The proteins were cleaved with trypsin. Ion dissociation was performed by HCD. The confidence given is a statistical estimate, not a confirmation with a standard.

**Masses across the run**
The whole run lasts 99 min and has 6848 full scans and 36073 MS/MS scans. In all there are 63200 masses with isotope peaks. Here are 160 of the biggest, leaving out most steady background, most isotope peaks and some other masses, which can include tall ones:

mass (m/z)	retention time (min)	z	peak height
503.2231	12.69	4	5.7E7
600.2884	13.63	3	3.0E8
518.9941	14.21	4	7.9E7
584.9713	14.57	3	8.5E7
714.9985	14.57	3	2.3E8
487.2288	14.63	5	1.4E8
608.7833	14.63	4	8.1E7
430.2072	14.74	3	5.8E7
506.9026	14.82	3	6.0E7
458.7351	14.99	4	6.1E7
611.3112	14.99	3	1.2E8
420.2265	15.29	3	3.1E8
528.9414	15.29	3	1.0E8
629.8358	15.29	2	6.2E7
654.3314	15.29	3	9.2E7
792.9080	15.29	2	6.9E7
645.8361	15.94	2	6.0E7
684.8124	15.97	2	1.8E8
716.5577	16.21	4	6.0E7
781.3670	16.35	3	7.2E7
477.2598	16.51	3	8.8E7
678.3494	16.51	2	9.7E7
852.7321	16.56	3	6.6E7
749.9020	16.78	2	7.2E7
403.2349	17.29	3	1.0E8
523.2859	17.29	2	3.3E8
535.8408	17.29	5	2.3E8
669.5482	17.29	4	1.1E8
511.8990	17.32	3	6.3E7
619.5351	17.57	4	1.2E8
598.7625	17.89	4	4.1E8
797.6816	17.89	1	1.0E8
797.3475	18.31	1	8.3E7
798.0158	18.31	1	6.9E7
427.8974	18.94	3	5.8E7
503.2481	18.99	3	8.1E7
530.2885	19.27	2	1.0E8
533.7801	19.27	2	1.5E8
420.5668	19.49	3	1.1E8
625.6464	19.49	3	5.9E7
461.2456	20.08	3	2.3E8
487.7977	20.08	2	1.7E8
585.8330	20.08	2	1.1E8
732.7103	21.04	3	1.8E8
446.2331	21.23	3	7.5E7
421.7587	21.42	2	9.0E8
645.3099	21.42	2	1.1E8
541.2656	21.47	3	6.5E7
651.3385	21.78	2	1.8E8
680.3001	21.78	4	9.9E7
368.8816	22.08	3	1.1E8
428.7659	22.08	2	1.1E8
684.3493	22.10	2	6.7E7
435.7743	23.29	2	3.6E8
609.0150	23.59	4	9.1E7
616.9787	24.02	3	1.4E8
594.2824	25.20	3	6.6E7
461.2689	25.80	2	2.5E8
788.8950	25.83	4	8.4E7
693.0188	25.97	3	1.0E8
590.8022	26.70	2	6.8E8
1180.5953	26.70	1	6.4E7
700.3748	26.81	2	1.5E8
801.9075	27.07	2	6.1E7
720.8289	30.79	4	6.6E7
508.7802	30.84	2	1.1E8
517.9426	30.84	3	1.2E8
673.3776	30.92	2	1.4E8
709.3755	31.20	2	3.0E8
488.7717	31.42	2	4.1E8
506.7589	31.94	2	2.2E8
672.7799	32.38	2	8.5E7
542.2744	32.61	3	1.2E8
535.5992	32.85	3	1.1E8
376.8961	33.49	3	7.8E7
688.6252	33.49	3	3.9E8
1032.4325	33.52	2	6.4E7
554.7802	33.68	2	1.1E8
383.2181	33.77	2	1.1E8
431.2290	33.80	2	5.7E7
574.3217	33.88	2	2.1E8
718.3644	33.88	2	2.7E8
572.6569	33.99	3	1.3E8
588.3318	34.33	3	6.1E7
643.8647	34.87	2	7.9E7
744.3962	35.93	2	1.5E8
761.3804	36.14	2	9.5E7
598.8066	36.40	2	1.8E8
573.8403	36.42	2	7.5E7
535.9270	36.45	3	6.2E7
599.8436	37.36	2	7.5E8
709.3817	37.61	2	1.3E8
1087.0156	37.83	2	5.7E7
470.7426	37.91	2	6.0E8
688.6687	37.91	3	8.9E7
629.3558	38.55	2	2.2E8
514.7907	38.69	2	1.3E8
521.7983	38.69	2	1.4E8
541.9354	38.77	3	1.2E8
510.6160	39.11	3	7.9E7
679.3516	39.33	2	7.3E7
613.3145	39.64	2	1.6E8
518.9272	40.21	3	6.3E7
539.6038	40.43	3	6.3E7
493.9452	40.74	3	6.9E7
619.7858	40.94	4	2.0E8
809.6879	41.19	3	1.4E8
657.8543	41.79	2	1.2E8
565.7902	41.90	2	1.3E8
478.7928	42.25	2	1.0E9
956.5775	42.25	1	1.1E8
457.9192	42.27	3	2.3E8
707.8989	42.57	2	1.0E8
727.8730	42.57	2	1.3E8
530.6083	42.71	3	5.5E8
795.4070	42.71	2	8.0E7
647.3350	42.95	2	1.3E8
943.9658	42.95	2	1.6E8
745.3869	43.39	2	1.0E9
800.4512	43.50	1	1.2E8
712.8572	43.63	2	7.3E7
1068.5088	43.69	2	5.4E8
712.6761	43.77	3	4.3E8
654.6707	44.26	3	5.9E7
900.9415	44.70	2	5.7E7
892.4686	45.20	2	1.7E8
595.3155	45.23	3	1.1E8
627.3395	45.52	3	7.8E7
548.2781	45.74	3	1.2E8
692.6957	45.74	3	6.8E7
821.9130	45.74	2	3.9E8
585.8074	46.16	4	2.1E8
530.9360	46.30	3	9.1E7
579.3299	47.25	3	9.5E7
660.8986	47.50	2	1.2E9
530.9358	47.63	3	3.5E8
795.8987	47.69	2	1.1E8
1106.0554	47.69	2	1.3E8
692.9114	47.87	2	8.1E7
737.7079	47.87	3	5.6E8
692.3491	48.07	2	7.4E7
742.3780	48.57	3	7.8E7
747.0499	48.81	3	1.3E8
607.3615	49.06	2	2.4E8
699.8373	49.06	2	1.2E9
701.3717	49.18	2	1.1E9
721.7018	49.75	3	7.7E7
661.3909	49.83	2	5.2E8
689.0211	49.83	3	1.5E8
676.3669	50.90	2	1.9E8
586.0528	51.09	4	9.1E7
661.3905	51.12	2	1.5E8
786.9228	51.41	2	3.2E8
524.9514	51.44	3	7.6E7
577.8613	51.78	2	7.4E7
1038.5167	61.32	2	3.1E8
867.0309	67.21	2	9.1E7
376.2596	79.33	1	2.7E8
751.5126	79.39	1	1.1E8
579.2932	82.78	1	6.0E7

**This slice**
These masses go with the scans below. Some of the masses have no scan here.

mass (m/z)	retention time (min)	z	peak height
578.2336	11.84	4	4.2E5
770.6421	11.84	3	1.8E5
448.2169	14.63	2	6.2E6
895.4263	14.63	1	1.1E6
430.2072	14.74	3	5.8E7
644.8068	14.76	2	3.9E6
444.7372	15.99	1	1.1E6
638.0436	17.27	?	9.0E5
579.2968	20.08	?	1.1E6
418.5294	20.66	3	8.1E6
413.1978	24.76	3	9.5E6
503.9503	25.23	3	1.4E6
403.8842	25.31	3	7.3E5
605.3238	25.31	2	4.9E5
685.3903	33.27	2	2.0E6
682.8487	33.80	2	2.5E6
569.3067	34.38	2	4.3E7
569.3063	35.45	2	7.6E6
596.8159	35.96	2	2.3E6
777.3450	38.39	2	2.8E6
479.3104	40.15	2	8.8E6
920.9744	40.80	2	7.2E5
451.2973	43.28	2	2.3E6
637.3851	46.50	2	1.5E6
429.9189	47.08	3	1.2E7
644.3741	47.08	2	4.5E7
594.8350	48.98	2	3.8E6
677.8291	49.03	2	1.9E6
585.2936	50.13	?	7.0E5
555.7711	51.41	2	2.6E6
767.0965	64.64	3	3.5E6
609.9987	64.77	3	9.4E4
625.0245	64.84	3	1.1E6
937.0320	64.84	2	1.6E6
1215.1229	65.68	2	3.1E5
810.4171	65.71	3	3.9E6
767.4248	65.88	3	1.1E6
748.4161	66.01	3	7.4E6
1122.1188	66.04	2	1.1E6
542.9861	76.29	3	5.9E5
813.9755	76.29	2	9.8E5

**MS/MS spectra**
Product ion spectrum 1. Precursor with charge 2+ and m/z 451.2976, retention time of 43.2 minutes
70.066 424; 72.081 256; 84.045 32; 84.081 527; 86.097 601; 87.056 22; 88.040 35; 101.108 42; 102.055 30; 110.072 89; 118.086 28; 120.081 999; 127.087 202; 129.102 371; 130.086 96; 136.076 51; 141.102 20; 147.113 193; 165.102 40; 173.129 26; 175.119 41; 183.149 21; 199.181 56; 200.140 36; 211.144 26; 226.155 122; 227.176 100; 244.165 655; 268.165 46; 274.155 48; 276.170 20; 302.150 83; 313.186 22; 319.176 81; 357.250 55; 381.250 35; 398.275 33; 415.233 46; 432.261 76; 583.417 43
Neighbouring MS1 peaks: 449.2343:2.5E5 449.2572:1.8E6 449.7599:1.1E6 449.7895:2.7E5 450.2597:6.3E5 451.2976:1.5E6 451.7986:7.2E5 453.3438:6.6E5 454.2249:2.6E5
ID: FK[+43.0058]LLIPK, fair; or [+43.0058]-FKLLIPK, speculative
Explained peaks, taking the likeliest candidate: 120.081 -> immonium F | 244.165 -> y2 | 86.097 -> immonium L/I | 84.081 -> immonium K-NH3 | 70.066 -> immonium P | 129.102 -> y1-H2O | 147.113 -> y1 | 226.155 -> y2-H2O | 227.176 -> internal LL | 130.086 -> y1-NH3 | 302.150 -> b2-NH3 | 319.176 -> b2 | 432.261 -> b3 | 199.181 -> internal LL-CO | 357.250 -> y3 | 415.233 -> b3-NH3 | 583.417 -> y5 | 101.108 -> immonium K | 398.275 -> internal K[+43.0058]LL | 211.144 -> internal IP | 183.149 -> internal IP-CO

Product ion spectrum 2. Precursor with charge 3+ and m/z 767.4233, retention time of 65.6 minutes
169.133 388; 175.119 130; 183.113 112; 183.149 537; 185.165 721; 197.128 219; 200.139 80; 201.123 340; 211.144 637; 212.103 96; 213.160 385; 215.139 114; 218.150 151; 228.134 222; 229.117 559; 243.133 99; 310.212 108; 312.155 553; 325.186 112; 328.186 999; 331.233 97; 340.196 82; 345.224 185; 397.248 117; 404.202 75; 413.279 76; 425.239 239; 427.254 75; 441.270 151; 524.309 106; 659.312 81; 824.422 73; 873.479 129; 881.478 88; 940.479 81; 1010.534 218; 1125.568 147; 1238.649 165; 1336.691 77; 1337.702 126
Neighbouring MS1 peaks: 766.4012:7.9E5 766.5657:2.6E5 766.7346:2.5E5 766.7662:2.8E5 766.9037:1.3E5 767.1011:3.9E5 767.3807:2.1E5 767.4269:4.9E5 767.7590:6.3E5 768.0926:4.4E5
ID: LVDLVIPVNGPGK[+58.0055]FEAFDLAK, speculative
Explained peaks: 328.186 -> b3 | 185.165 -> a2 | 213.160 -> b2 | 201.123 -> y2-NH3 | 441.270 -> b4 | 218.150 -> y2 | 310.212 -> internal VIP | 331.233 -> y3 | 212.103 -> internal GPG | 940.479 -> y8 | 200.139 -> y2-H2O | 427.254 -> internal VDLV | 824.422 -> y15^2

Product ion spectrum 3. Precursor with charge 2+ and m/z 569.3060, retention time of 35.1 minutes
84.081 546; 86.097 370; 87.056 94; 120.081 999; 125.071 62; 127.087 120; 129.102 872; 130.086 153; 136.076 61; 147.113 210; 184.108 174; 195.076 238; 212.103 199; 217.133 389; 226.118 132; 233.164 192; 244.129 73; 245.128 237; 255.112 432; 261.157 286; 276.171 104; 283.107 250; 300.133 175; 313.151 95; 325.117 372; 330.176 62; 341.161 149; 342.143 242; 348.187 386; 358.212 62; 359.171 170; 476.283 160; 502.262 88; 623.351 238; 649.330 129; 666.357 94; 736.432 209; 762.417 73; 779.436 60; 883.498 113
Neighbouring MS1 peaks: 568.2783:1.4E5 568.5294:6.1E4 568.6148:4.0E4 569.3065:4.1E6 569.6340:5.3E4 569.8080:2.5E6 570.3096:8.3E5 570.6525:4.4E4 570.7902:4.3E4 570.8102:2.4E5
ID: NPFLFK[+43.0058]SNK, speculative; or NPFIFK[+43.0058]SNK, speculative
Explained peaks, taking the likeliest candidate: 120.081 -> immonium F | 129.102 -> y1-H2O | 84.081 -> immonium K-NH3 | 217.133 -> internal PF-CO | 348.187 -> y3 | 86.097 -> immonium L/I | 261.157 -> y2 | 342.143 -> b3-NH3 | 195.076 -> b2-NH3 | 245.128 -> internal PF | 147.113 -> y1 | 212.103 -> b2 | 184.108 -> a2 | 359.171 -> b3 | 130.086 -> y1-NH3 | 341.161 -> b3-H2O | 649.330 -> y5-NH3 | 87.056 -> a1 | 666.357 -> y5 | 502.262 -> y4-NH3 | 244.129 -> y2-NH3 | 762.417 -> y6-NH3 | 358.212 -> internal PFL | 330.176 -> y3-H2O | 779.436 -> y6

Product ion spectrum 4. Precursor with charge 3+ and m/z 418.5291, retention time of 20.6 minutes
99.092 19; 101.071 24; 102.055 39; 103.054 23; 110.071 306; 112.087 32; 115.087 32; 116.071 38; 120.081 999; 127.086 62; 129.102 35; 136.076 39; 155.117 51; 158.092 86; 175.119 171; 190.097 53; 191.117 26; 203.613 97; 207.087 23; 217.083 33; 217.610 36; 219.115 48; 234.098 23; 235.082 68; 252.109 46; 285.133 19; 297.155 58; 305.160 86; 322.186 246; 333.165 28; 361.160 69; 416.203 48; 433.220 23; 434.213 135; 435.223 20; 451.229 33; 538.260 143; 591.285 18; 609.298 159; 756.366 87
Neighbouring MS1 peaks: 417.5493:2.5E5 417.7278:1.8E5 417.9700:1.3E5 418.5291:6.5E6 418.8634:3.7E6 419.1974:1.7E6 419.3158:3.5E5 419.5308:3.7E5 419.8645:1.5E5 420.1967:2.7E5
ID: M[+15.9949]VNHFASEFR, firm
Explained peaks: 120.081 -> immonium F | 110.071 -> immonium H | 322.186 -> y2 | 175.119 -> y1 | 609.298 -> y5 | 538.260 -> y4 | 434.213 -> b4-CH4SO | 756.366 -> y6 | 305.160 -> y2-NH3 | 158.092 -> y1-NH3 | 297.155 -> b3-CH4SO | 219.115 -> a2 | 252.109 -> internal NH | 102.055 -> immonium E | 451.229 -> y3 | 217.083 -> internal SE | 112.087 -> immonium R-NH3 | 433.220 -> y3-H2O | 285.133 -> internal HF | 591.285 -> y5-H2O

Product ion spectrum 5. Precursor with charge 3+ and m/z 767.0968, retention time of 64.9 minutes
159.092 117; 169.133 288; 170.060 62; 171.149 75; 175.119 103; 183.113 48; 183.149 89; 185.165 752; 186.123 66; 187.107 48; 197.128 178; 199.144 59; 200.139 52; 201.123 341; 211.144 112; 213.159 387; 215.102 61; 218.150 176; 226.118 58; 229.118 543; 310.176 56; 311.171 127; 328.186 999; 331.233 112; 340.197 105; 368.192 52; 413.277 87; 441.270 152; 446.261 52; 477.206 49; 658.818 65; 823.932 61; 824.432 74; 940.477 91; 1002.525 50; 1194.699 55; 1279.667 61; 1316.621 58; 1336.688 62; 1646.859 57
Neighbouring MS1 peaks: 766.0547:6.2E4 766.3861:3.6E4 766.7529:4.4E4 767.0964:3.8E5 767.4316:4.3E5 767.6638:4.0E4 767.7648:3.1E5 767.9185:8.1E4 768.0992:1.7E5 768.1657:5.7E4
ID: LVDLVIPVNGPGK[+57.0215]FEAFDLAK, fair
Explained peaks: 328.186 -> b3 | 185.165 -> a2 | 229.118 -> internal DL | 213.159 -> b2 | 201.123 -> y2-NH3 | 169.133 -> internal PV-CO | 197.128 -> internal PV | 218.150 -> y2 | 441.270 -> b4 | 311.171 -> internal PVN | 211.144 -> internal IP | 331.233 -> y3 | 340.197 -> internal PGK[+57.0215] | 940.477 -> y8 | 183.149 -> internal IP-CO | 413.277 -> a4 | 824.432 -> y15^2 iso1 | 1336.688 -> y12 | 823.932 -> y15^2 | 215.102 -> internal VD | 1279.667 -> y11 | 1646.859 -> y15 | 310.176 -> b3-H2O | 200.139 -> y2-H2O | 368.192 -> internal PVNG | 446.261 -> y4 | 187.107 -> internal VD-CO

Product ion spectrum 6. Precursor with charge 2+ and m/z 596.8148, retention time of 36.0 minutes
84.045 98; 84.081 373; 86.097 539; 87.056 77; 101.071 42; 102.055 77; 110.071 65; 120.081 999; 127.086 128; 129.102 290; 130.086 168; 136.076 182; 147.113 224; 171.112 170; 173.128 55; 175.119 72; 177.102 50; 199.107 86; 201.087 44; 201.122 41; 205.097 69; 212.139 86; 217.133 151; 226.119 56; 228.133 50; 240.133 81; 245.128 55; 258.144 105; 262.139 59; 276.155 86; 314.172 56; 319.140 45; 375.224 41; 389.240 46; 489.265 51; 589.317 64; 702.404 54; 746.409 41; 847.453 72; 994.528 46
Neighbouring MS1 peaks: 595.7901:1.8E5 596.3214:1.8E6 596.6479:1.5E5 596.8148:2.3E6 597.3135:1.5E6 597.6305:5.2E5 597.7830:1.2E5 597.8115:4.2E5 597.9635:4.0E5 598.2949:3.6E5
ID: TPFTSGLNLDK, firm
Explained peaks: 120.081 -> immonium F | 86.097 -> immonium L/I | 84.081 -> immonium K-NH3 | 129.102 -> y1-H2O | 147.113 -> y1 | 171.112 -> a2 | 130.086 -> y1-NH3 | 217.133 -> internal PF-CO | 258.144 -> internal SGL | 199.107 -> b2 | 240.133 -> internal SGL-H2O | 87.056 -> immonium N | 847.453 -> y8 | 262.139 -> y2 | 245.128 -> internal PF | 489.265 -> y4 | 228.133 -> internal LN | 994.528 -> y9 | 746.409 -> y7 | 375.224 -> y3

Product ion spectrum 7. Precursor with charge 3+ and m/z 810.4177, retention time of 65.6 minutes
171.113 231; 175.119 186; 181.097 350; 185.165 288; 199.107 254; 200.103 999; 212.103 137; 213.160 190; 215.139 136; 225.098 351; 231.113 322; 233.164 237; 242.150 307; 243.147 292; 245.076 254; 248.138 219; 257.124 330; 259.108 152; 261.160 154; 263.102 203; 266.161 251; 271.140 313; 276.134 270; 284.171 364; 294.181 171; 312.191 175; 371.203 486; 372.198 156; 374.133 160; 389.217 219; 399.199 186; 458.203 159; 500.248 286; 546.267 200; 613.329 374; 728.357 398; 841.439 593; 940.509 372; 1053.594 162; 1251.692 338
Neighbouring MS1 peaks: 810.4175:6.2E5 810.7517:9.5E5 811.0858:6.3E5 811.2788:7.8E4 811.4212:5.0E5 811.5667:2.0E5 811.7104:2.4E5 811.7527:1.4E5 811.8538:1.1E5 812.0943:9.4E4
ID: AAGAQFIQFDEPTLVLDLESHK, firm
Explained peaks: 200.103 -> b3 | 841.439 -> y7 | 371.203 -> y3 | 728.357 -> y6 | 613.329 -> y5 | 940.509 -> y8 | 284.171 -> y2 | 225.098 -> internal SH | 181.097 -> internal PT-H2O | 1251.692 -> y11 | 257.124 -> internal GAQ | 271.140 -> b4 | 242.150 -> internal IQ | 185.165 -> internal LV-CO | 500.248 -> y4 | 276.134 -> internal QF | 199.107 -> internal PT | 245.076 -> internal DE | 266.161 -> y2-H2O | 233.164 -> internal FI-CO | 171.113 -> internal PT-CO | 389.217 -> internal QFI | 248.138 -> internal QF-CO | 263.102 -> internal FD | 546.267 -> b6 | 213.160 -> internal LV | 399.199 -> b5 | 312.191 -> internal PTL | 294.181 -> internal PTL-H2O | 1053.594 -> y9 | 261.160 -> internal FI | 215.139 -> internal TL

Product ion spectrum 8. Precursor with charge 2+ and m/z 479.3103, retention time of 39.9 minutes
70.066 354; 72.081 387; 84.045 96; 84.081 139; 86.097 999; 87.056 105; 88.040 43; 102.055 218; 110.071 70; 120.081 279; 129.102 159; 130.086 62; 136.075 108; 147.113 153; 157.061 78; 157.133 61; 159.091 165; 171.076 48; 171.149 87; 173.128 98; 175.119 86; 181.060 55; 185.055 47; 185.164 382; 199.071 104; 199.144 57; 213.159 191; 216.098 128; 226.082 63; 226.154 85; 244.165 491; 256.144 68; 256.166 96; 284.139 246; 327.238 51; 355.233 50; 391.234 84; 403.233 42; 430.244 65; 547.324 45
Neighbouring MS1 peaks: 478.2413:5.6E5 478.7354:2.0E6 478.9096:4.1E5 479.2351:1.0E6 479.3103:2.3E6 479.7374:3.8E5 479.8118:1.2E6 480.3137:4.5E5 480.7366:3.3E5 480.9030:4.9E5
ID: IVVVGVFPK, firm
Explained peaks: 86.097 -> immonium L/I | 244.165 -> y2 | 72.081 -> immonium V | 185.164 -> a2 | 70.066 -> immonium P | 120.081 -> immonium F | 213.159 -> b2 | 129.102 -> y1-H2O | 147.113 -> y1 | 84.081 -> immonium K-NH3 | 256.166 -> internal VVG | 171.149 -> internal VV-CO | 226.154 -> y2-H2O | 391.234 -> y3 | 130.086 -> y1-NH3 | 199.144 -> internal VV | 355.233 -> internal VVVG | 547.324 -> y5 | 403.233 -> internal VGVF

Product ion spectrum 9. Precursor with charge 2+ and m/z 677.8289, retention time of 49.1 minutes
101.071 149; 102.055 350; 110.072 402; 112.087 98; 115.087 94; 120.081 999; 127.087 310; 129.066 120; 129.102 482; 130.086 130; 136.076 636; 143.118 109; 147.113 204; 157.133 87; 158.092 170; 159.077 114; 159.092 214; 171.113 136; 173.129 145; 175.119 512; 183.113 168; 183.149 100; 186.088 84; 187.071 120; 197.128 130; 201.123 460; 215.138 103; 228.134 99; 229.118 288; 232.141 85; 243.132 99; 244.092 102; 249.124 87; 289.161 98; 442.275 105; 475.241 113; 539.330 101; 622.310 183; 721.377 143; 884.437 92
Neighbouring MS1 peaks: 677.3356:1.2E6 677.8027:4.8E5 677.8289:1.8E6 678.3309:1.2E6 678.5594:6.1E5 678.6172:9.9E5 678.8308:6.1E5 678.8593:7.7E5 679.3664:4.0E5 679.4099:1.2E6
ID: LGGENYVFWGGR, firm
Explained peaks: 120.081 -> immonium F | 136.076 -> immonium Y | 175.119 -> y1 | 102.055 -> immonium E | 159.092 -> immonium W | 622.310 -> y5 | 158.092 -> y1-NH3 | 721.377 -> y6 | 171.113 -> b2 | 187.071 -> internal GE | 159.077 -> internal GE-CO | 475.241 -> y4 | 143.118 -> a2 | 244.092 -> internal EN | 228.134 -> b3 | 112.087 -> immonium R-NH3 | 289.161 -> y3 | 884.437 -> y7 | 232.141 -> y2

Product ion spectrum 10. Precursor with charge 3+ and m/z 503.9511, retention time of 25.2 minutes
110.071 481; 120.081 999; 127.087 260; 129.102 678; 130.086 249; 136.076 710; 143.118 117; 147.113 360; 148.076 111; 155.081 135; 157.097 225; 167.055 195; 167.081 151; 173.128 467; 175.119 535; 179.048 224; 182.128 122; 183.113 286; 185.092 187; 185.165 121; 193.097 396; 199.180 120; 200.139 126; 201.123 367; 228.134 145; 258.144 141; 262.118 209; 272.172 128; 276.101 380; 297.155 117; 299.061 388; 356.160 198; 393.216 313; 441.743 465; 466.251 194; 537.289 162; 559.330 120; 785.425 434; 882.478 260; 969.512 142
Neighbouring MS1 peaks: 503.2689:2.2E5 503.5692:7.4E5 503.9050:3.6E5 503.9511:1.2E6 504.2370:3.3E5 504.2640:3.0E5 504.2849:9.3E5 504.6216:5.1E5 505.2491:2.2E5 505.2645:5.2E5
ID: GGLSIISPPEK[+57.0215]QAR, tentative
Explained peaks: 175.119 -> y1 | 441.743 -> y7^2 | 785.425 -> y6 | 393.216 -> y6^2 | 882.478 -> y7 | 228.134 -> b3 | 969.512 -> y8 | 258.144 -> internal GLS | 200.139 -> a3 | 559.330 -> y4 | 297.155 -> b4-H2O

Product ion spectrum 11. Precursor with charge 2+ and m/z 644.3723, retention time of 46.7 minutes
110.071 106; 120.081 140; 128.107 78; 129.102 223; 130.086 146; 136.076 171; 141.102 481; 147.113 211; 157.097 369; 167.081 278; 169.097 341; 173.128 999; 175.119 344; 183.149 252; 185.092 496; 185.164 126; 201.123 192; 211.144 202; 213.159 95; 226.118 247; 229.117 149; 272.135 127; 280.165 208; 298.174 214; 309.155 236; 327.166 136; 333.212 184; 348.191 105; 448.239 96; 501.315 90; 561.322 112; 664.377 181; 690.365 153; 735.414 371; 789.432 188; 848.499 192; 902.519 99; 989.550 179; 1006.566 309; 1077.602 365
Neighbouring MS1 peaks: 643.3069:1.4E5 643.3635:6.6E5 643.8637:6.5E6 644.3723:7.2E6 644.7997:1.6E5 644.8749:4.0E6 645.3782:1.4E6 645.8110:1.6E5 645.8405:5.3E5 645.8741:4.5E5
ID: LPAGTIAYLVNR, firm
Explained peaks: 735.414 -> y6 | 1077.602 -> y10 | 175.119 -> y1 | 1006.566 -> y9 | 183.149 -> a2 | 226.118 -> internal PAG | 211.144 -> b2 | 848.499 -> y7 | 664.377 -> y5 | 136.076 -> immonium Y | 327.166 -> internal PAGT | 272.135 -> y2-NH3 | 348.191 -> internal IAY | 501.315 -> y4
Probably mixed in: SIPSIVELDSVK [z=2] - 147.113 -> y1 | 201.123 -> b2 | 298.174 -> b3 | 333.212 -> y3 | 448.239 -> y4 | 561.322 -> y5 | 690.365 -> y6 | 789.432 -> y7 | 902.519 -> y8 | 989.550 -> y9

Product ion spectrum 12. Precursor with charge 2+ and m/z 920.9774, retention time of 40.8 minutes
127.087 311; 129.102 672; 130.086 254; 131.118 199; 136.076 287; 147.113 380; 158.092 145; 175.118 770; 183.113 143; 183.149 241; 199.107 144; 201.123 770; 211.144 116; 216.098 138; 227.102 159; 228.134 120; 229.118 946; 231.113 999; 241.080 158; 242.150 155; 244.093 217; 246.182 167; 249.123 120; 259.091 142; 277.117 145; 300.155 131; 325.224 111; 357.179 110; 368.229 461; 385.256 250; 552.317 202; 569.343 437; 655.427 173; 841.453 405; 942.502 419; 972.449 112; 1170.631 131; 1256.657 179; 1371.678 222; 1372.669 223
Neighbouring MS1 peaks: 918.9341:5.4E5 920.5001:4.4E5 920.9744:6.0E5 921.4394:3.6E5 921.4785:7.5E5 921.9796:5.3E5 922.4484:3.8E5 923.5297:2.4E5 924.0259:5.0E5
ID: IDLQDSNLTGSQPSPIR, firm
Explained peaks: 229.118 -> b2 | 201.123 -> a2 | 175.118 -> y1 | 368.229 -> y3-NH3 | 569.343 -> y5 | 942.502 -> y9 | 841.453 -> y8 | 385.256 -> y3 | 183.149 -> internal PI-CO | 1371.678 -> y13 | 244.093 -> internal QD | 552.317 -> y5-NH3 | 1256.657 -> y12 | 242.150 -> internal LQ | 158.092 -> y1-NH3 | 216.098 -> internal SQ | 228.134 -> internal NL | 211.144 -> internal PI | 357.179 -> internal DLQ

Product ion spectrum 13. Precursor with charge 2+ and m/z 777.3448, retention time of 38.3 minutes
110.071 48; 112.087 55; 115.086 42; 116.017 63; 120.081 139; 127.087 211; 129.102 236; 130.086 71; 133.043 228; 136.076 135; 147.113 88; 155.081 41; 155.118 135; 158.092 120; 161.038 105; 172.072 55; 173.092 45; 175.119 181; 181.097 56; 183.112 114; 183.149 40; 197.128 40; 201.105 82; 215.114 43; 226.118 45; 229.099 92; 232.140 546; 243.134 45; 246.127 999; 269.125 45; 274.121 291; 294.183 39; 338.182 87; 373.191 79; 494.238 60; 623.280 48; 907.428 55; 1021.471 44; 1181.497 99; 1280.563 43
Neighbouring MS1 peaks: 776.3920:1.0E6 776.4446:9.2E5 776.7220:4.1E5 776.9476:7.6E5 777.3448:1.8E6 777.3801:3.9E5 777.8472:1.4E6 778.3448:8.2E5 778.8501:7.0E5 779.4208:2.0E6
ID: C[+57.0215]LVC[+57.0215]NGNLEFDGR, firm
Explained peaks: 246.127 -> a2 | 232.140 -> y2 | 274.121 -> b2 | 133.043 -> a1 | 175.119 -> y1 | 120.081 -> immonium F | 158.092 -> y1-NH3 | 1181.497 -> y10 | 373.191 -> b3 | 494.238 -> y4 | 907.428 -> y8 | 112.087 -> immonium R-NH3 | 172.072 -> internal NG | 623.280 -> y5 | 243.134 -> internal LE | 1021.471 -> y9 | 1280.563 -> y11 | 215.114 -> y2-NH3

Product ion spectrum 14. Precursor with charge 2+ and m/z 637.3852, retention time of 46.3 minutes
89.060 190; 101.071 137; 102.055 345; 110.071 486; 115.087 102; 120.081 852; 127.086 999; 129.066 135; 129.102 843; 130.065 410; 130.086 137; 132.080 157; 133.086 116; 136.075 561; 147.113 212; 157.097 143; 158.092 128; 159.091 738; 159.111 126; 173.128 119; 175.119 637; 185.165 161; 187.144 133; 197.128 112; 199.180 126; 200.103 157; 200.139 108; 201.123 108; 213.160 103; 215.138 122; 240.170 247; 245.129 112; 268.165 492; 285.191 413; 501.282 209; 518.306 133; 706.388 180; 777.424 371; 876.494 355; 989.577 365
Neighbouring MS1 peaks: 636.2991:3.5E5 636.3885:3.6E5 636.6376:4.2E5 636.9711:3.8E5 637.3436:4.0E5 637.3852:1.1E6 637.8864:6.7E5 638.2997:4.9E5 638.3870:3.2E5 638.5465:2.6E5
ID: LK[+43.0058]LVASTPFVR, tentative; or [+43.0058]-LKLVASTPFVR, tentative
Explained peaks, taking the likeliest candidate: 120.081 -> immonium F | 175.119 -> y1 | 268.165 -> b2-NH3 | 285.191 -> b2 | 777.424 -> y7 | 989.577 -> y9 | 876.494 -> y8 | 501.282 -> y4-NH3 | 706.388 -> y6 | 518.306 -> y4 | 158.092 -> y1-NH3

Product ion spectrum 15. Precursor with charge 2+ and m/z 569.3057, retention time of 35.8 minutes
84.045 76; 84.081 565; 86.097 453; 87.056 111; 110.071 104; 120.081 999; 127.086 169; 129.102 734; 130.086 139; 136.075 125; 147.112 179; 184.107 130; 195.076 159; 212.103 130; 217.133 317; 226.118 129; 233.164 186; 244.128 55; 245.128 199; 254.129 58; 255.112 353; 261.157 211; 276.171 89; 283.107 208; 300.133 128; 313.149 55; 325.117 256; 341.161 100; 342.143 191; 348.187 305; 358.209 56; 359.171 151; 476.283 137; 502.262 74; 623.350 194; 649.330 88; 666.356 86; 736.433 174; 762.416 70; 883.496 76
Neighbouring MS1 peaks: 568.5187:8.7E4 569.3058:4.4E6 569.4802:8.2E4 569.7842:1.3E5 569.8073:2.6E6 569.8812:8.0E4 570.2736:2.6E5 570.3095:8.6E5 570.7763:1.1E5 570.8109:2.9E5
ID: no peptide assigned

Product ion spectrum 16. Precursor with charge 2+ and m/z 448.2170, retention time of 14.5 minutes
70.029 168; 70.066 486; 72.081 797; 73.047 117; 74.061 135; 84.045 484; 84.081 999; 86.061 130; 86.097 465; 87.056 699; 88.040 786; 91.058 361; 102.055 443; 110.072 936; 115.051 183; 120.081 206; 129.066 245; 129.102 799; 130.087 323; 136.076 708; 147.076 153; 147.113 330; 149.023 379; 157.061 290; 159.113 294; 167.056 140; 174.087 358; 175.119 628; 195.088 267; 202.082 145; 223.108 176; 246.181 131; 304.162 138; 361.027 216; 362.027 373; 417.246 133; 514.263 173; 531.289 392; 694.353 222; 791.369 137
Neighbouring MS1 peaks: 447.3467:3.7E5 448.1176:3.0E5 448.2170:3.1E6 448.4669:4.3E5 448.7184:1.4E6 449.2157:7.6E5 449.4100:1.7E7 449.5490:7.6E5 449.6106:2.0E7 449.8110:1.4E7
ID: NSYNLER, firm
Explained peaks: 136.076 -> immonium Y | 87.056 -> a1 | 175.119 -> y1 | 84.045 -> immonium E-H2O | 86.097 -> immonium L/I | 102.055 -> immonium E | 531.289 -> y4 | 174.087 -> a2 | 694.353 -> y5 | 514.263 -> y4-NH3 | 202.082 -> b2 | 304.162 -> y2 | 417.246 -> y3

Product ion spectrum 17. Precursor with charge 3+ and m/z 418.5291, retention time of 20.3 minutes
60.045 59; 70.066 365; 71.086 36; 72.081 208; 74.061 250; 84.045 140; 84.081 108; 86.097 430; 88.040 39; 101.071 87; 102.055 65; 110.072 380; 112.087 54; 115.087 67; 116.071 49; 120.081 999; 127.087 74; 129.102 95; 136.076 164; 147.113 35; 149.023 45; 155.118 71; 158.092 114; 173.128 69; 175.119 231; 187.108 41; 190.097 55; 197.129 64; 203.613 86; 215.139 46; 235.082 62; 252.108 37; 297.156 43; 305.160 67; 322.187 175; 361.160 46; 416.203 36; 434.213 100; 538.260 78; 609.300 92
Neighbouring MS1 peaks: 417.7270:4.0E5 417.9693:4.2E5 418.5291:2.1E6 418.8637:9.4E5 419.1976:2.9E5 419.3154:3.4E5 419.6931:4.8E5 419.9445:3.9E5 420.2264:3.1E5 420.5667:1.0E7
The same precursor as scan 4 and at about the same time. Shared peaks include that scan's y1, y2, y4 and y5.
ID: M[+15.9949]VNHFASEFR, firm
Explained peaks: 120.081 -> immonium F | 110.072 -> immonium H | 175.119 -> y1 | 72.081 -> immonium V | 322.187 -> y2 | 84.045 -> immonium E-H2O | 158.092 -> y1-NH3 | 434.213 -> b4-CH4SO | 609.300 -> y5 | 538.260 -> y4 | 305.160 -> y2-NH3 | 102.055 -> immonium E | 60.045 -> immonium S | 112.087 -> immonium R-NH3 | 361.160 -> b3 | 297.156 -> b3-CH4SO | 252.108 -> internal NH

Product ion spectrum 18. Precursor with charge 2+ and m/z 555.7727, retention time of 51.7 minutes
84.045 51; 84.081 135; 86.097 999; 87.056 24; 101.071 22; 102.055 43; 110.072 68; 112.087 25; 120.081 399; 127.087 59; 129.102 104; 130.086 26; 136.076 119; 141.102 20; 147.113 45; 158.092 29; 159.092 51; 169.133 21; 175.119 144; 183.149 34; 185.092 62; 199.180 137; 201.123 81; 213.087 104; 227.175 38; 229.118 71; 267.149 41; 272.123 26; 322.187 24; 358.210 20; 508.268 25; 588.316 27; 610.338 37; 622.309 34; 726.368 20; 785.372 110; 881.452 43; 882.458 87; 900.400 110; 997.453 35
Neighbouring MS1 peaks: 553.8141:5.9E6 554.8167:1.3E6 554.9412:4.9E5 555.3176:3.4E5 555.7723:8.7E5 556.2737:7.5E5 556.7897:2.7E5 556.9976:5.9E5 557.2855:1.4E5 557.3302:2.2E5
ID: LPDYNWFR, firm
Explained peaks: 86.097 -> immonium L/I | 120.081 -> immonium F | 175.119 -> y1 | 136.076 -> immonium Y | 785.372 -> y5 | 900.400 -> y6 | 213.087 -> internal PD | 185.092 -> internal PD-CO | 159.092 -> immonium W | 997.453 -> y7 | 183.149 -> a2 | 622.309 -> y4 | 158.092 -> y1-NH3 | 508.268 -> y3 | 112.087 -> immonium R-NH3 | 322.187 -> y2 | 87.056 -> immonium N

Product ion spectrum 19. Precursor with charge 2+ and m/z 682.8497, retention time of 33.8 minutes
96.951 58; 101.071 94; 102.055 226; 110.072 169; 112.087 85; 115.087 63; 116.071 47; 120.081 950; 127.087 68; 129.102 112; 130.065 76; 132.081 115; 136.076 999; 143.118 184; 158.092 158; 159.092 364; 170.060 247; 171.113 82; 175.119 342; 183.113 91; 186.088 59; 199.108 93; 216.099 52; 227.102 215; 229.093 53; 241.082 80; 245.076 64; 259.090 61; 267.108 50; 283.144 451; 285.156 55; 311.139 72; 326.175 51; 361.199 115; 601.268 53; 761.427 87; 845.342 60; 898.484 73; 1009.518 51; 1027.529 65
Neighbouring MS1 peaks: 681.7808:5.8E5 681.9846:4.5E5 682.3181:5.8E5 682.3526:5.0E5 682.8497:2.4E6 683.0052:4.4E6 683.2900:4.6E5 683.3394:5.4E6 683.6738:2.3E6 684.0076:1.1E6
ID: GINASQFNLSGTR, good
Explained peaks: 120.081 -> immonium F | 175.119 -> y1 | 143.118 -> a2 | 158.092 -> y1-NH3 | 101.071 -> immonium Q | 112.087 -> immonium R-NH3 | 171.113 -> b2 | 285.156 -> b3 | 1009.518 -> y9

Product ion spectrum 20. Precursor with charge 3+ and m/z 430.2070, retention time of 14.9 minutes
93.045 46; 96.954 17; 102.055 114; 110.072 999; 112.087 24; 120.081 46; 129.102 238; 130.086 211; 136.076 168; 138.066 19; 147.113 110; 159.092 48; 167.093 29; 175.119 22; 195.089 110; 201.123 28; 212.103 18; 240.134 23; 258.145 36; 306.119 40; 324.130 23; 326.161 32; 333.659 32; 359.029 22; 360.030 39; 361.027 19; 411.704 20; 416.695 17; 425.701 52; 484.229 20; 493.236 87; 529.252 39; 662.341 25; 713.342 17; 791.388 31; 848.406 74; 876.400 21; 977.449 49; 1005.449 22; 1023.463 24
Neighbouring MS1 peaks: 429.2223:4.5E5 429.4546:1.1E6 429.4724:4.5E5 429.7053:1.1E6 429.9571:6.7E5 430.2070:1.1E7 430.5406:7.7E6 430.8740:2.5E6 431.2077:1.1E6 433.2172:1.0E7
ID: HGEWRPSYEK, firm
Explained peaks: 110.072 -> immonium H | 129.102 -> y1-H2O | 130.086 -> y1-NH3 | 136.076 -> immonium Y | 102.055 -> immonium E | 147.113 -> y1 | 195.089 -> b2 | 425.701 -> b7^2 | 159.092 -> immonium W | 306.119 -> b3-H2O | 529.252 -> internal GEWR | 258.145 -> y2-H2O | 333.659 -> b5^2 | 167.093 -> a2 | 112.087 -> immonium R-NH3 | 324.130 -> b3 | 416.695 -> b7-H2O^2

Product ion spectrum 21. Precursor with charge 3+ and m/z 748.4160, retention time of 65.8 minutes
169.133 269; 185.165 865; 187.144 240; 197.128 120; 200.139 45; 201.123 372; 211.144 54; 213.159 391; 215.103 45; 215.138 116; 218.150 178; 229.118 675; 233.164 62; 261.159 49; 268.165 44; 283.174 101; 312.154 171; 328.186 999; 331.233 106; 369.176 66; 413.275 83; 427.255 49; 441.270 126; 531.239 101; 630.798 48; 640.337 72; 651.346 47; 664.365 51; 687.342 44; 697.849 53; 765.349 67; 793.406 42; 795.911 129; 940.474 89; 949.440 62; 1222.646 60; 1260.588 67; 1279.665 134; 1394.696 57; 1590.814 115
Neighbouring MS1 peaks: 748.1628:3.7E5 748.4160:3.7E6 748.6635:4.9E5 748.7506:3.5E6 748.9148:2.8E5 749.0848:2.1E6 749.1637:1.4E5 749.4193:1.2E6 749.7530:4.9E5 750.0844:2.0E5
ID: LVDLVIPVN[+0.9840]GPGKFEAFDLAK, firm
Explained peaks: 328.186 -> b3 | 185.165 -> a2 | 229.118 -> internal DL | 213.159 -> b2 | 201.123 -> y2-NH3 | 169.133 -> internal PV-CO | 218.150 -> y2 | 312.154 -> internal PVN[+0.9840] | 1279.665 -> y12 | 795.911 -> y15^2 | 441.270 -> b4 | 197.128 -> internal PV | 1590.814 -> y15 | 331.233 -> y3 | 283.174 -> internal PGK | 940.474 -> y8 | 413.275 -> a4 | 640.337 -> y12^2 | 369.176 -> internal PVN[+0.9840]G | 1222.646 -> y11 | 1394.696 -> y13 | 211.144 -> internal IP | 697.849 -> y13^2 | 664.365 -> y6 | 427.255 -> internal VDLV | 200.139 -> y2-H2O | 215.103 -> internal VD | 793.406 -> y7

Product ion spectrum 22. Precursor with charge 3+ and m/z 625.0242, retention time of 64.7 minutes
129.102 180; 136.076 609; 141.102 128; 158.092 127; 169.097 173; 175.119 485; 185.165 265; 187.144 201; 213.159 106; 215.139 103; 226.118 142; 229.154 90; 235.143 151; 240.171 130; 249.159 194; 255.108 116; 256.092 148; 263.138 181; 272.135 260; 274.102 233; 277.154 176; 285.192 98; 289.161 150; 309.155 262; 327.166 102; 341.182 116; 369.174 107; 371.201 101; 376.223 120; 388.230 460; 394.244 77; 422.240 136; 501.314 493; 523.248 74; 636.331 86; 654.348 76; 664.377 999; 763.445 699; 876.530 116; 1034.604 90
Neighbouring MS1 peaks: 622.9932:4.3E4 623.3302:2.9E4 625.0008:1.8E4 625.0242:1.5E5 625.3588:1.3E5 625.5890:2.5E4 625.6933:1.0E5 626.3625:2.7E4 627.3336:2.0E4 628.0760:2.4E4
ID: GDTIK[+43.0058]LPAGTIVYLVNR, good
Explained peaks: 664.377 -> y5 | 763.445 -> y6 | 136.076 -> immonium Y | 501.314 -> y4 | 175.119 -> y1 | 388.230 -> y3 | 185.165 -> internal IV-CO | 272.135 -> y2-NH3 | 274.102 -> b3 | 187.144 -> internal TI-CO | 249.159 -> internal YL-CO | 263.138 -> internal VY | 277.154 -> internal YL | 169.097 -> internal PA | 235.143 -> internal VY-CO | 289.161 -> y2 | 256.092 -> b3-H2O | 226.118 -> internal PAG | 141.102 -> internal PA-CO | 158.092 -> y1-NH3 | 376.223 -> internal IVY | 876.530 -> y7 | 369.174 -> b4-H2O | 213.159 -> internal IV | 215.139 -> internal TI | 327.166 -> internal PAGT | 371.201 -> y3-NH3 | 285.192 -> internal IK[+43.0058] | 1034.604 -> y9 | 654.348 -> b6-NH3

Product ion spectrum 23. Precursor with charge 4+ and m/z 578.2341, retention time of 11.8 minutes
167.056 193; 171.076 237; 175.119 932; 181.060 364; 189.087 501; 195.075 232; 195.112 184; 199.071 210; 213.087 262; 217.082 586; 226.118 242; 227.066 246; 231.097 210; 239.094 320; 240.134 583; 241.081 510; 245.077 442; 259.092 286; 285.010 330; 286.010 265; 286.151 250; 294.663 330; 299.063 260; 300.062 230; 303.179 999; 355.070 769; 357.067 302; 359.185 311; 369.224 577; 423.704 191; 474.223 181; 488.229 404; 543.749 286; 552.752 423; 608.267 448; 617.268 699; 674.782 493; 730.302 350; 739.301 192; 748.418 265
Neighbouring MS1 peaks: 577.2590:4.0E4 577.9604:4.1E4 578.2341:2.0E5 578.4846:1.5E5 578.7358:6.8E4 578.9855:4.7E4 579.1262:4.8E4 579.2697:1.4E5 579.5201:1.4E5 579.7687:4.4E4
ID: SEKEDEDEDEEEEEREQR, firm
Explained peaks: 303.179 -> y2 | 175.119 -> y1 | 617.268 -> y9^2 | 217.082 -> b2 | 241.081 -> internal EE-H2O | 189.087 -> a2 | 674.782 -> y10^2 | 608.267 -> y9-H2O^2 | 245.077 -> internal ED | 552.752 -> y8^2 | 488.229 -> y7^2 | 730.302 -> y11-H2O^2 | 294.663 -> y4^2 | 359.185 -> y5^2 | 543.749 -> y8-H2O^2 | 259.092 -> internal EE | 286.151 -> y2-NH3 | 227.066 -> internal ED-H2O | 231.097 -> internal EE-CO | 199.071 -> b2-H2O | 739.301 -> y11^2 | 423.704 -> y6^2 | 474.223 -> b4

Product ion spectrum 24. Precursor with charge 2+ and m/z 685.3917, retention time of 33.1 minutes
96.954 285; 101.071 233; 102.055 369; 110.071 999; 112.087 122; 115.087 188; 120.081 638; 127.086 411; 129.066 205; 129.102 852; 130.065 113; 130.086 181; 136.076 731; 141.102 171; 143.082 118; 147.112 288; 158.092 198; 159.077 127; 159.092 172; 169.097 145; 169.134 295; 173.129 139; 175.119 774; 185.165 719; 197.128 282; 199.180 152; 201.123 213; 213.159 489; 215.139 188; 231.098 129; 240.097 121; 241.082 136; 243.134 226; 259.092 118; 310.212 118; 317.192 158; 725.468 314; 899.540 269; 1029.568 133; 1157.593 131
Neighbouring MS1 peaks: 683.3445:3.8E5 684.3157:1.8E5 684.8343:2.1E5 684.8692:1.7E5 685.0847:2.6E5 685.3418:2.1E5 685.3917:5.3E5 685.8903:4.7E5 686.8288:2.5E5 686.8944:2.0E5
ID: VLEESSPVLVAAR, good
Explained peaks: 175.119 -> y1 | 185.165 -> a2 | 213.159 -> b2 | 102.055 -> immonium E | 725.468 -> y7 | 899.540 -> y9 | 158.092 -> y1-NH3 | 317.192 -> y3 | 1157.593 -> y11 | 112.087 -> immonium R-NH3 | 310.212 -> internal PVL

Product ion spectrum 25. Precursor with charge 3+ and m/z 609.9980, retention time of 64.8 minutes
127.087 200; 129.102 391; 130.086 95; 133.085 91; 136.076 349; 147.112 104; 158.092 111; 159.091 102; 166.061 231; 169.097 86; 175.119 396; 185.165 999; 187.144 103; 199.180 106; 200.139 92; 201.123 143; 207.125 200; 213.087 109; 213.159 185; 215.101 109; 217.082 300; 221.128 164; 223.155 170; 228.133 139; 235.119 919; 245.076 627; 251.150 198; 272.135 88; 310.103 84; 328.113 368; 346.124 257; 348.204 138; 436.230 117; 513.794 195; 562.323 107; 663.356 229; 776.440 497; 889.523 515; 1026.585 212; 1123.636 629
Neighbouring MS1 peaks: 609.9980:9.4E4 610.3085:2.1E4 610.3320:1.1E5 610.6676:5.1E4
ID: IVDETFPHLLNIFNR, firm
Explained peaks: 185.165 -> a2 | 235.119 -> internal PH | 1123.636 -> y9 | 245.076 -> internal DE | 889.523 -> y7 | 776.440 -> y6 | 175.119 -> y1 | 328.113 -> internal DET-H2O | 217.082 -> internal DE-CO | 346.124 -> internal DET | 663.356 -> y5 | 1026.585 -> y8 | 207.125 -> internal PH-CO | 251.150 -> internal HL | 513.794 -> y8^2 | 213.159 -> b2 | 223.155 -> internal HL-CO | 228.133 -> internal LN | 348.204 -> internal PHL | 436.230 -> y3 | 158.092 -> y1-NH3 | 215.101 -> internal VD | 562.323 -> y9^2 | 200.139 -> internal LN-CO | 272.135 -> y2-NH3

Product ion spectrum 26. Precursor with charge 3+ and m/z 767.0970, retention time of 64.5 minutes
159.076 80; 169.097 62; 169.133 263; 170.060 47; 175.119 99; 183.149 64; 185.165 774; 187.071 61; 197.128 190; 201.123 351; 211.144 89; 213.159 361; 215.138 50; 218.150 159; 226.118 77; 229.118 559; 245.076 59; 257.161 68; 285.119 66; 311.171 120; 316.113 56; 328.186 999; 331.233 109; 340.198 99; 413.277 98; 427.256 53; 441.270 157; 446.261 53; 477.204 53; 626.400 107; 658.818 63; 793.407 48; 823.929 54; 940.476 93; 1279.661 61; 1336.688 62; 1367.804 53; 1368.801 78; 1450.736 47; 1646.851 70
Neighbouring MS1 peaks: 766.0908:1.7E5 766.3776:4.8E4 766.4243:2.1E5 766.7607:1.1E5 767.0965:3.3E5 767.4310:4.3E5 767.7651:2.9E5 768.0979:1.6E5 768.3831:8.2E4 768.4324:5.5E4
Against scan 21, this peptide measures about 56.04 Da heavier. Shared peaks include that scan's b2, b3, b4, y2, y3, y7 and y8. Shifted by that mass, divided by the ion's charge: scan 21's y13 to 1450.736, y15 to 1646.851, y15^2 to 823.929.
ID: LVDLVIPVNGPGK[+57.0215]FEAFDLAK, fair
Explained peaks: 328.186 -> b3 | 185.165 -> a2 | 229.118 -> internal DL | 213.159 -> b2 | 201.123 -> y2-NH3 | 169.133 -> internal PV-CO | 197.128 -> internal PV | 218.150 -> y2 | 441.270 -> b4 | 311.171 -> internal PVN | 331.233 -> y3 | 340.198 -> internal PGK[+57.0215] | 413.277 -> a4 | 940.476 -> y8 | 211.144 -> internal IP | 1646.851 -> y15 | 183.149 -> internal IP-CO | 1336.688 -> y12 | 1279.661 -> y11 | 823.929 -> y15^2 | 446.261 -> y4 | 427.256 -> internal VDLV | 793.407 -> y7 | 1450.736 -> y13

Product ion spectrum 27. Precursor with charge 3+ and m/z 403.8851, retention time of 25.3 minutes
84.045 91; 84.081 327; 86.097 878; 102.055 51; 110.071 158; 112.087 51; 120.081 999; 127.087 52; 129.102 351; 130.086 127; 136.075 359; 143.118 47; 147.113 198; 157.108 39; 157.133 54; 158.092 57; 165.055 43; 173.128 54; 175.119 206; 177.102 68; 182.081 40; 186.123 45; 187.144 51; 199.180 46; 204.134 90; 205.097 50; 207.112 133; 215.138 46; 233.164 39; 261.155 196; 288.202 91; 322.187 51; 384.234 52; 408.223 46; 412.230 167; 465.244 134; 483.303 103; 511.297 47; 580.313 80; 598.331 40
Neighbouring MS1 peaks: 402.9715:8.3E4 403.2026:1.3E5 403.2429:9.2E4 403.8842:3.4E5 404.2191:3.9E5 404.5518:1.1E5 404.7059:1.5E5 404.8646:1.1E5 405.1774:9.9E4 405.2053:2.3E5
ID: RPTGVSFGFGGK, firm
Explained peaks: 120.081 -> immonium F | 129.102 -> y1-H2O | 84.081 -> immonium K-NH3 | 147.113 -> y1 | 261.155 -> y3 | 412.230 -> b4 | 465.244 -> y5 | 130.086 -> y1-NH3 | 483.303 -> a5 | 204.134 -> y2 | 580.313 -> b6-H2O | 384.234 -> a4 | 112.087 -> immonium R-NH3 | 511.297 -> b5 | 408.223 -> y4 | 186.123 -> y2-H2O | 598.331 -> b6

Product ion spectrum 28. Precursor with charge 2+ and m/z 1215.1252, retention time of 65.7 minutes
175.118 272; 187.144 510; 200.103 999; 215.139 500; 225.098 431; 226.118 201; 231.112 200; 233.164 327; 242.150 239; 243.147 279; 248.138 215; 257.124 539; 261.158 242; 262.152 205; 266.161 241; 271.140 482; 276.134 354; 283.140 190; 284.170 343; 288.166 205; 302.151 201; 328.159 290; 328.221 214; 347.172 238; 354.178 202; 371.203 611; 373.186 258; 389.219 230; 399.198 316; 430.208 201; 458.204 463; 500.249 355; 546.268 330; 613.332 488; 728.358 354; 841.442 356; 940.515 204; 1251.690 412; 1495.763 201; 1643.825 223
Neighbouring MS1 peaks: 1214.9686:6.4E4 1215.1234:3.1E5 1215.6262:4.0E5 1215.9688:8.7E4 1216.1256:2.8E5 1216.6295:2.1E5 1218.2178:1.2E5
Same neutral mass as scan 7, at another charge and at about the same time. The peaks in common include scan 7's y2, y3, y4, y5, y6, y7, y8 and y11.
ID: AAGAQFIQFDEPTLVLDLESHK, firm
Explained peaks: 200.103 -> b3 | 371.203 -> y3 | 257.124 -> internal GAQ | 187.144 -> internal TL-CO | 215.139 -> internal TL | 613.332 -> y5 | 271.140 -> b4 | 225.098 -> internal SH | 1251.690 -> y11 | 841.442 -> y7 | 500.249 -> y4 | 728.358 -> y6 | 276.134 -> internal QF | 284.170 -> y2 | 546.268 -> b6 | 233.164 -> internal FI-CO | 399.198 -> b5 | 328.159 -> internal AGAQ | 261.158 -> internal FI | 266.161 -> y2-H2O | 242.150 -> internal IQ | 347.172 -> internal AQF | 389.219 -> internal QFI | 248.138 -> internal QF-CO | 940.515 -> y8 | 354.178 -> y3-NH3 | 1495.763 -> y13

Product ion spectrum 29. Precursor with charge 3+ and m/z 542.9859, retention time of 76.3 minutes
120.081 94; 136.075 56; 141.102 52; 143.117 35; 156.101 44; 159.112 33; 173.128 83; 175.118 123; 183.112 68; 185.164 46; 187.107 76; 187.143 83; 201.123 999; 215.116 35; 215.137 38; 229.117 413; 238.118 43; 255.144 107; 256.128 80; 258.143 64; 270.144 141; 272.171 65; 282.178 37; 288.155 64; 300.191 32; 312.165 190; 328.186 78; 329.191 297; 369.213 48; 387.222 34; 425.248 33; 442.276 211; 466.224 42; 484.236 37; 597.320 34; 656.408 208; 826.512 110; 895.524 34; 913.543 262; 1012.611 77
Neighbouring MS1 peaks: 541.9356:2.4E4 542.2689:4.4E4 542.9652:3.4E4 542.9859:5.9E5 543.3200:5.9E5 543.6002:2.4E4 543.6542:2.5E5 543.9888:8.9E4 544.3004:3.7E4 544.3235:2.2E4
ID: DLVSSLVSGLLTIGPR, firm
Explained peaks: 201.123 -> a2 | 229.117 -> b2 | 329.191 -> y3 | 913.543 -> y9 | 442.276 -> y4 | 656.408 -> y6 | 312.165 -> y3-NH3 | 270.144 -> internal SSL-H2O | 175.118 -> y1 | 826.512 -> y8 | 255.144 -> y2-NH3 | 187.143 -> internal LT-CO | 328.186 -> b3 | 1012.611 -> y10 | 187.107 -> internal VS | 272.171 -> y2 | 288.155 -> internal SSL | 258.143 -> internal SGL | 369.213 -> internal TIGP | 215.137 -> internal LT | 484.236 -> b5-H2O | 597.320 -> b6-H2O | 387.222 -> internal LVSS | 425.248 -> y4-NH3 | 159.112 -> internal VS-CO | 300.191 -> a3

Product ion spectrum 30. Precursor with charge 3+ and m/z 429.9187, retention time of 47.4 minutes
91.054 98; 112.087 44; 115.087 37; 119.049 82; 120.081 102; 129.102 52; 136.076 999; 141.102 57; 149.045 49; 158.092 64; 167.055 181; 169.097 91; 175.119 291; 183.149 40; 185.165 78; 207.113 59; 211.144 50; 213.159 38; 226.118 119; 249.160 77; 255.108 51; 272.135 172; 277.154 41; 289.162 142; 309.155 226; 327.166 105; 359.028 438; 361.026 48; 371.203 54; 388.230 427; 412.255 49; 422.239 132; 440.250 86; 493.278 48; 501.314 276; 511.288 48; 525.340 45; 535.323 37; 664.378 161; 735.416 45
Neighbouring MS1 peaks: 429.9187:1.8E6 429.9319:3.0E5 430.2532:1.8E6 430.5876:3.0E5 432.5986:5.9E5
The same neutral mass as scan 11, in a different charge state. The peaks in common include scan 11's b2, y1, y4, y5 and y6.
ID: LPAGTIAYLVNR, firm
Explained peaks: 136.076 -> immonium Y | 388.230 -> y3 | 175.119 -> y1 | 501.314 -> y4 | 272.135 -> y2-NH3 | 664.378 -> y5 | 289.162 -> y2 | 422.239 -> b5-H2O | 226.118 -> internal PAG | 327.166 -> internal PAGT | 169.097 -> internal PA | 440.250 -> b5 | 185.165 -> internal LV-CO | 249.160 -> internal YL-CO | 158.092 -> y1-NH3 | 141.102 -> internal PA-CO | 371.203 -> y3-NH3 | 211.144 -> b2 | 412.255 -> a5 | 511.288 -> internal PAGTIA | 735.416 -> y6 | 112.087 -> immonium R-NH3 | 277.154 -> internal YL | 183.149 -> a2 | 213.159 -> internal LV | 535.323 -> b6-H2O

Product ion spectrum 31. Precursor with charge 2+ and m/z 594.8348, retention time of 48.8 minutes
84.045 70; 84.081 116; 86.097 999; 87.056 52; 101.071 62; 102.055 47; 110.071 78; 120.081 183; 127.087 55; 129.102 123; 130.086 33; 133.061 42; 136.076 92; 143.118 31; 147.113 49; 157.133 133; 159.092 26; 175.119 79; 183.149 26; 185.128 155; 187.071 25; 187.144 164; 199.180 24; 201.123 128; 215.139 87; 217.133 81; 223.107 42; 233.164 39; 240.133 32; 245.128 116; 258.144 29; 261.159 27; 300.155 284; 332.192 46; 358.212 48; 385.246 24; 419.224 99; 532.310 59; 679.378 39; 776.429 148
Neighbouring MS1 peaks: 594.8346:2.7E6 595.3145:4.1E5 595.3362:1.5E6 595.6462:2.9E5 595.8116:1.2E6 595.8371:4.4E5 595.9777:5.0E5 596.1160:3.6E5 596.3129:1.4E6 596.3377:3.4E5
ID: IADIPFLSGQK, firm
Explained peaks: 86.097 -> immonium L/I | 300.155 -> b3 | 120.081 -> immonium F | 185.128 -> b2 | 776.429 -> y7 | 157.133 -> a2 | 201.123 -> internal LS | 129.102 -> y1-H2O | 84.081 -> immonium K-NH3 | 245.128 -> internal PF | 419.224 -> y4 | 217.133 -> internal PF-CO | 84.045 -> immonium Q-NH3 | 101.071 -> immonium Q | 532.310 -> y5 | 147.113 -> y1 | 358.212 -> internal IPF | 332.192 -> y3 | 679.378 -> y6 | 233.164 -> internal FL-CO | 130.086 -> y1-NH3 | 258.144 -> y2-NH3 | 261.159 -> internal FL | 187.071 -> internal AD

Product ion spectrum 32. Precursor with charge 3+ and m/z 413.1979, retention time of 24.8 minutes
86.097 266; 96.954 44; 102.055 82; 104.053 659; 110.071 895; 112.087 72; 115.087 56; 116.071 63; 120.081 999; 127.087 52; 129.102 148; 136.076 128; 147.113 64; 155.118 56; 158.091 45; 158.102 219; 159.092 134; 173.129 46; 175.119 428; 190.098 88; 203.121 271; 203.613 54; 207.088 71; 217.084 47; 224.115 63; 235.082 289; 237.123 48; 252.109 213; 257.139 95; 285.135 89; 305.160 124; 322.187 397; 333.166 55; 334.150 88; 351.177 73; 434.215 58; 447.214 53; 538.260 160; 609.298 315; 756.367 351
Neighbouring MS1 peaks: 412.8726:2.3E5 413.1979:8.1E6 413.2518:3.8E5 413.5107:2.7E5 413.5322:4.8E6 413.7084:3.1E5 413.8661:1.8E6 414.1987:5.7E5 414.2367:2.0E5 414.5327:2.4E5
Against scan 4, this peptide measures about 15.99 Da lighter. Shared peaks include that scan's y1, y2, y4, y5 and y6.
ID: MVNHFASEFR, firm
Explained peaks: 120.081 -> immonium F | 110.071 -> immonium H | 104.053 -> immonium M | 175.119 -> y1 | 322.187 -> y2 | 756.367 -> y6 | 609.298 -> y5 | 203.121 -> a2 | 252.109 -> internal NH | 538.260 -> y4 | 305.160 -> y2-NH3 | 257.139 -> internal HF-CO | 285.135 -> internal HF | 102.055 -> immonium E | 351.177 -> internal VNH | 112.087 -> immonium R-NH3 | 224.115 -> internal NH-CO | 447.214 -> y7^2 | 158.091 -> y1-NH3

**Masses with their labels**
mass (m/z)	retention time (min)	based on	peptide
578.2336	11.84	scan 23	SEKEDEDEDEEEEEREQR
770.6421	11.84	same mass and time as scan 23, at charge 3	SEKEDEDEDEEEEEREQR
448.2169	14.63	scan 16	NSYNLER
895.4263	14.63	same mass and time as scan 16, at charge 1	NSYNLER
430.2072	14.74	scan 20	HGEWRPSYEK
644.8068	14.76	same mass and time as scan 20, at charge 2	HGEWRPSYEK
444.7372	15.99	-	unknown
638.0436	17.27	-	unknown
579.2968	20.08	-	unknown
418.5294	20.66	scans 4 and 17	M[+15.9949]VNHFASEFR
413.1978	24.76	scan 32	MVNHFASEFR
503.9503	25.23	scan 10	GGLSIISPPEK[+57.0215]QAR (only a guess)
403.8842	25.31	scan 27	RPTGVSFGFGGK
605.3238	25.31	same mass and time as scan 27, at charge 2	RPTGVSFGFGGK
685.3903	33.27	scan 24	VLEESSPVLVAAR
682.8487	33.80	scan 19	GINASQFNLSGTR
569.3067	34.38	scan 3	NPFLFK[+43.0058]SNK (only a guess)
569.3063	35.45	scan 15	unknown
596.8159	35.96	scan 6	TPFTSGLNLDK
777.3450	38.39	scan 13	C[+57.0215]LVC[+57.0215]NGNLEFDGR
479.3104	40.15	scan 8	IVVVGVFPK
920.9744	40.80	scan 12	IDLQDSNLTGSQPSPIR
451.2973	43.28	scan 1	FK[+43.0058]LLIPK (site uncertain)
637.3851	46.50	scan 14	LK[+43.0058]LVASTPFVR (site uncertain)
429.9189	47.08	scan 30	LPAGTIAYLVNR
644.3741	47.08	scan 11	LPAGTIAYLVNR
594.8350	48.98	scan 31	IADIPFLSGQK
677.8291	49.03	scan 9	LGGENYVFWGGR
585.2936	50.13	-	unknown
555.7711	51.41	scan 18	LPDYNWFR
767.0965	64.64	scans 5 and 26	LVDLVIPVNGPGK[+57.0215]FEAFDLAK (uncertain)
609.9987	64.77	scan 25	IVDETFPHLLNIFNR
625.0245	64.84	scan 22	GDTIK[+43.0058]LPAGTIVYLVNR
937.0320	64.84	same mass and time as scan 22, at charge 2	GDTIK[+43.0058]LPAGTIVYLVNR
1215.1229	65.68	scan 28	AAGAQFIQFDEPTLVLDLESHK
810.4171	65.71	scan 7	AAGAQFIQFDEPTLVLDLESHK
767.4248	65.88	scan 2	LVDLVIPVNGPGK[+58.0055]FEAFDLAK (only a guess)
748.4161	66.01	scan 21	LVDLVIPVN[+0.9840]GPGKFEAFDLAK
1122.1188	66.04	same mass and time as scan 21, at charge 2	LVDLVIPVN[+0.9840]GPGKFEAFDLAK
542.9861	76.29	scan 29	DLVSSLVSGLLTIGPR
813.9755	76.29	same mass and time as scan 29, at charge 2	DLVSSLVSGLLTIGPR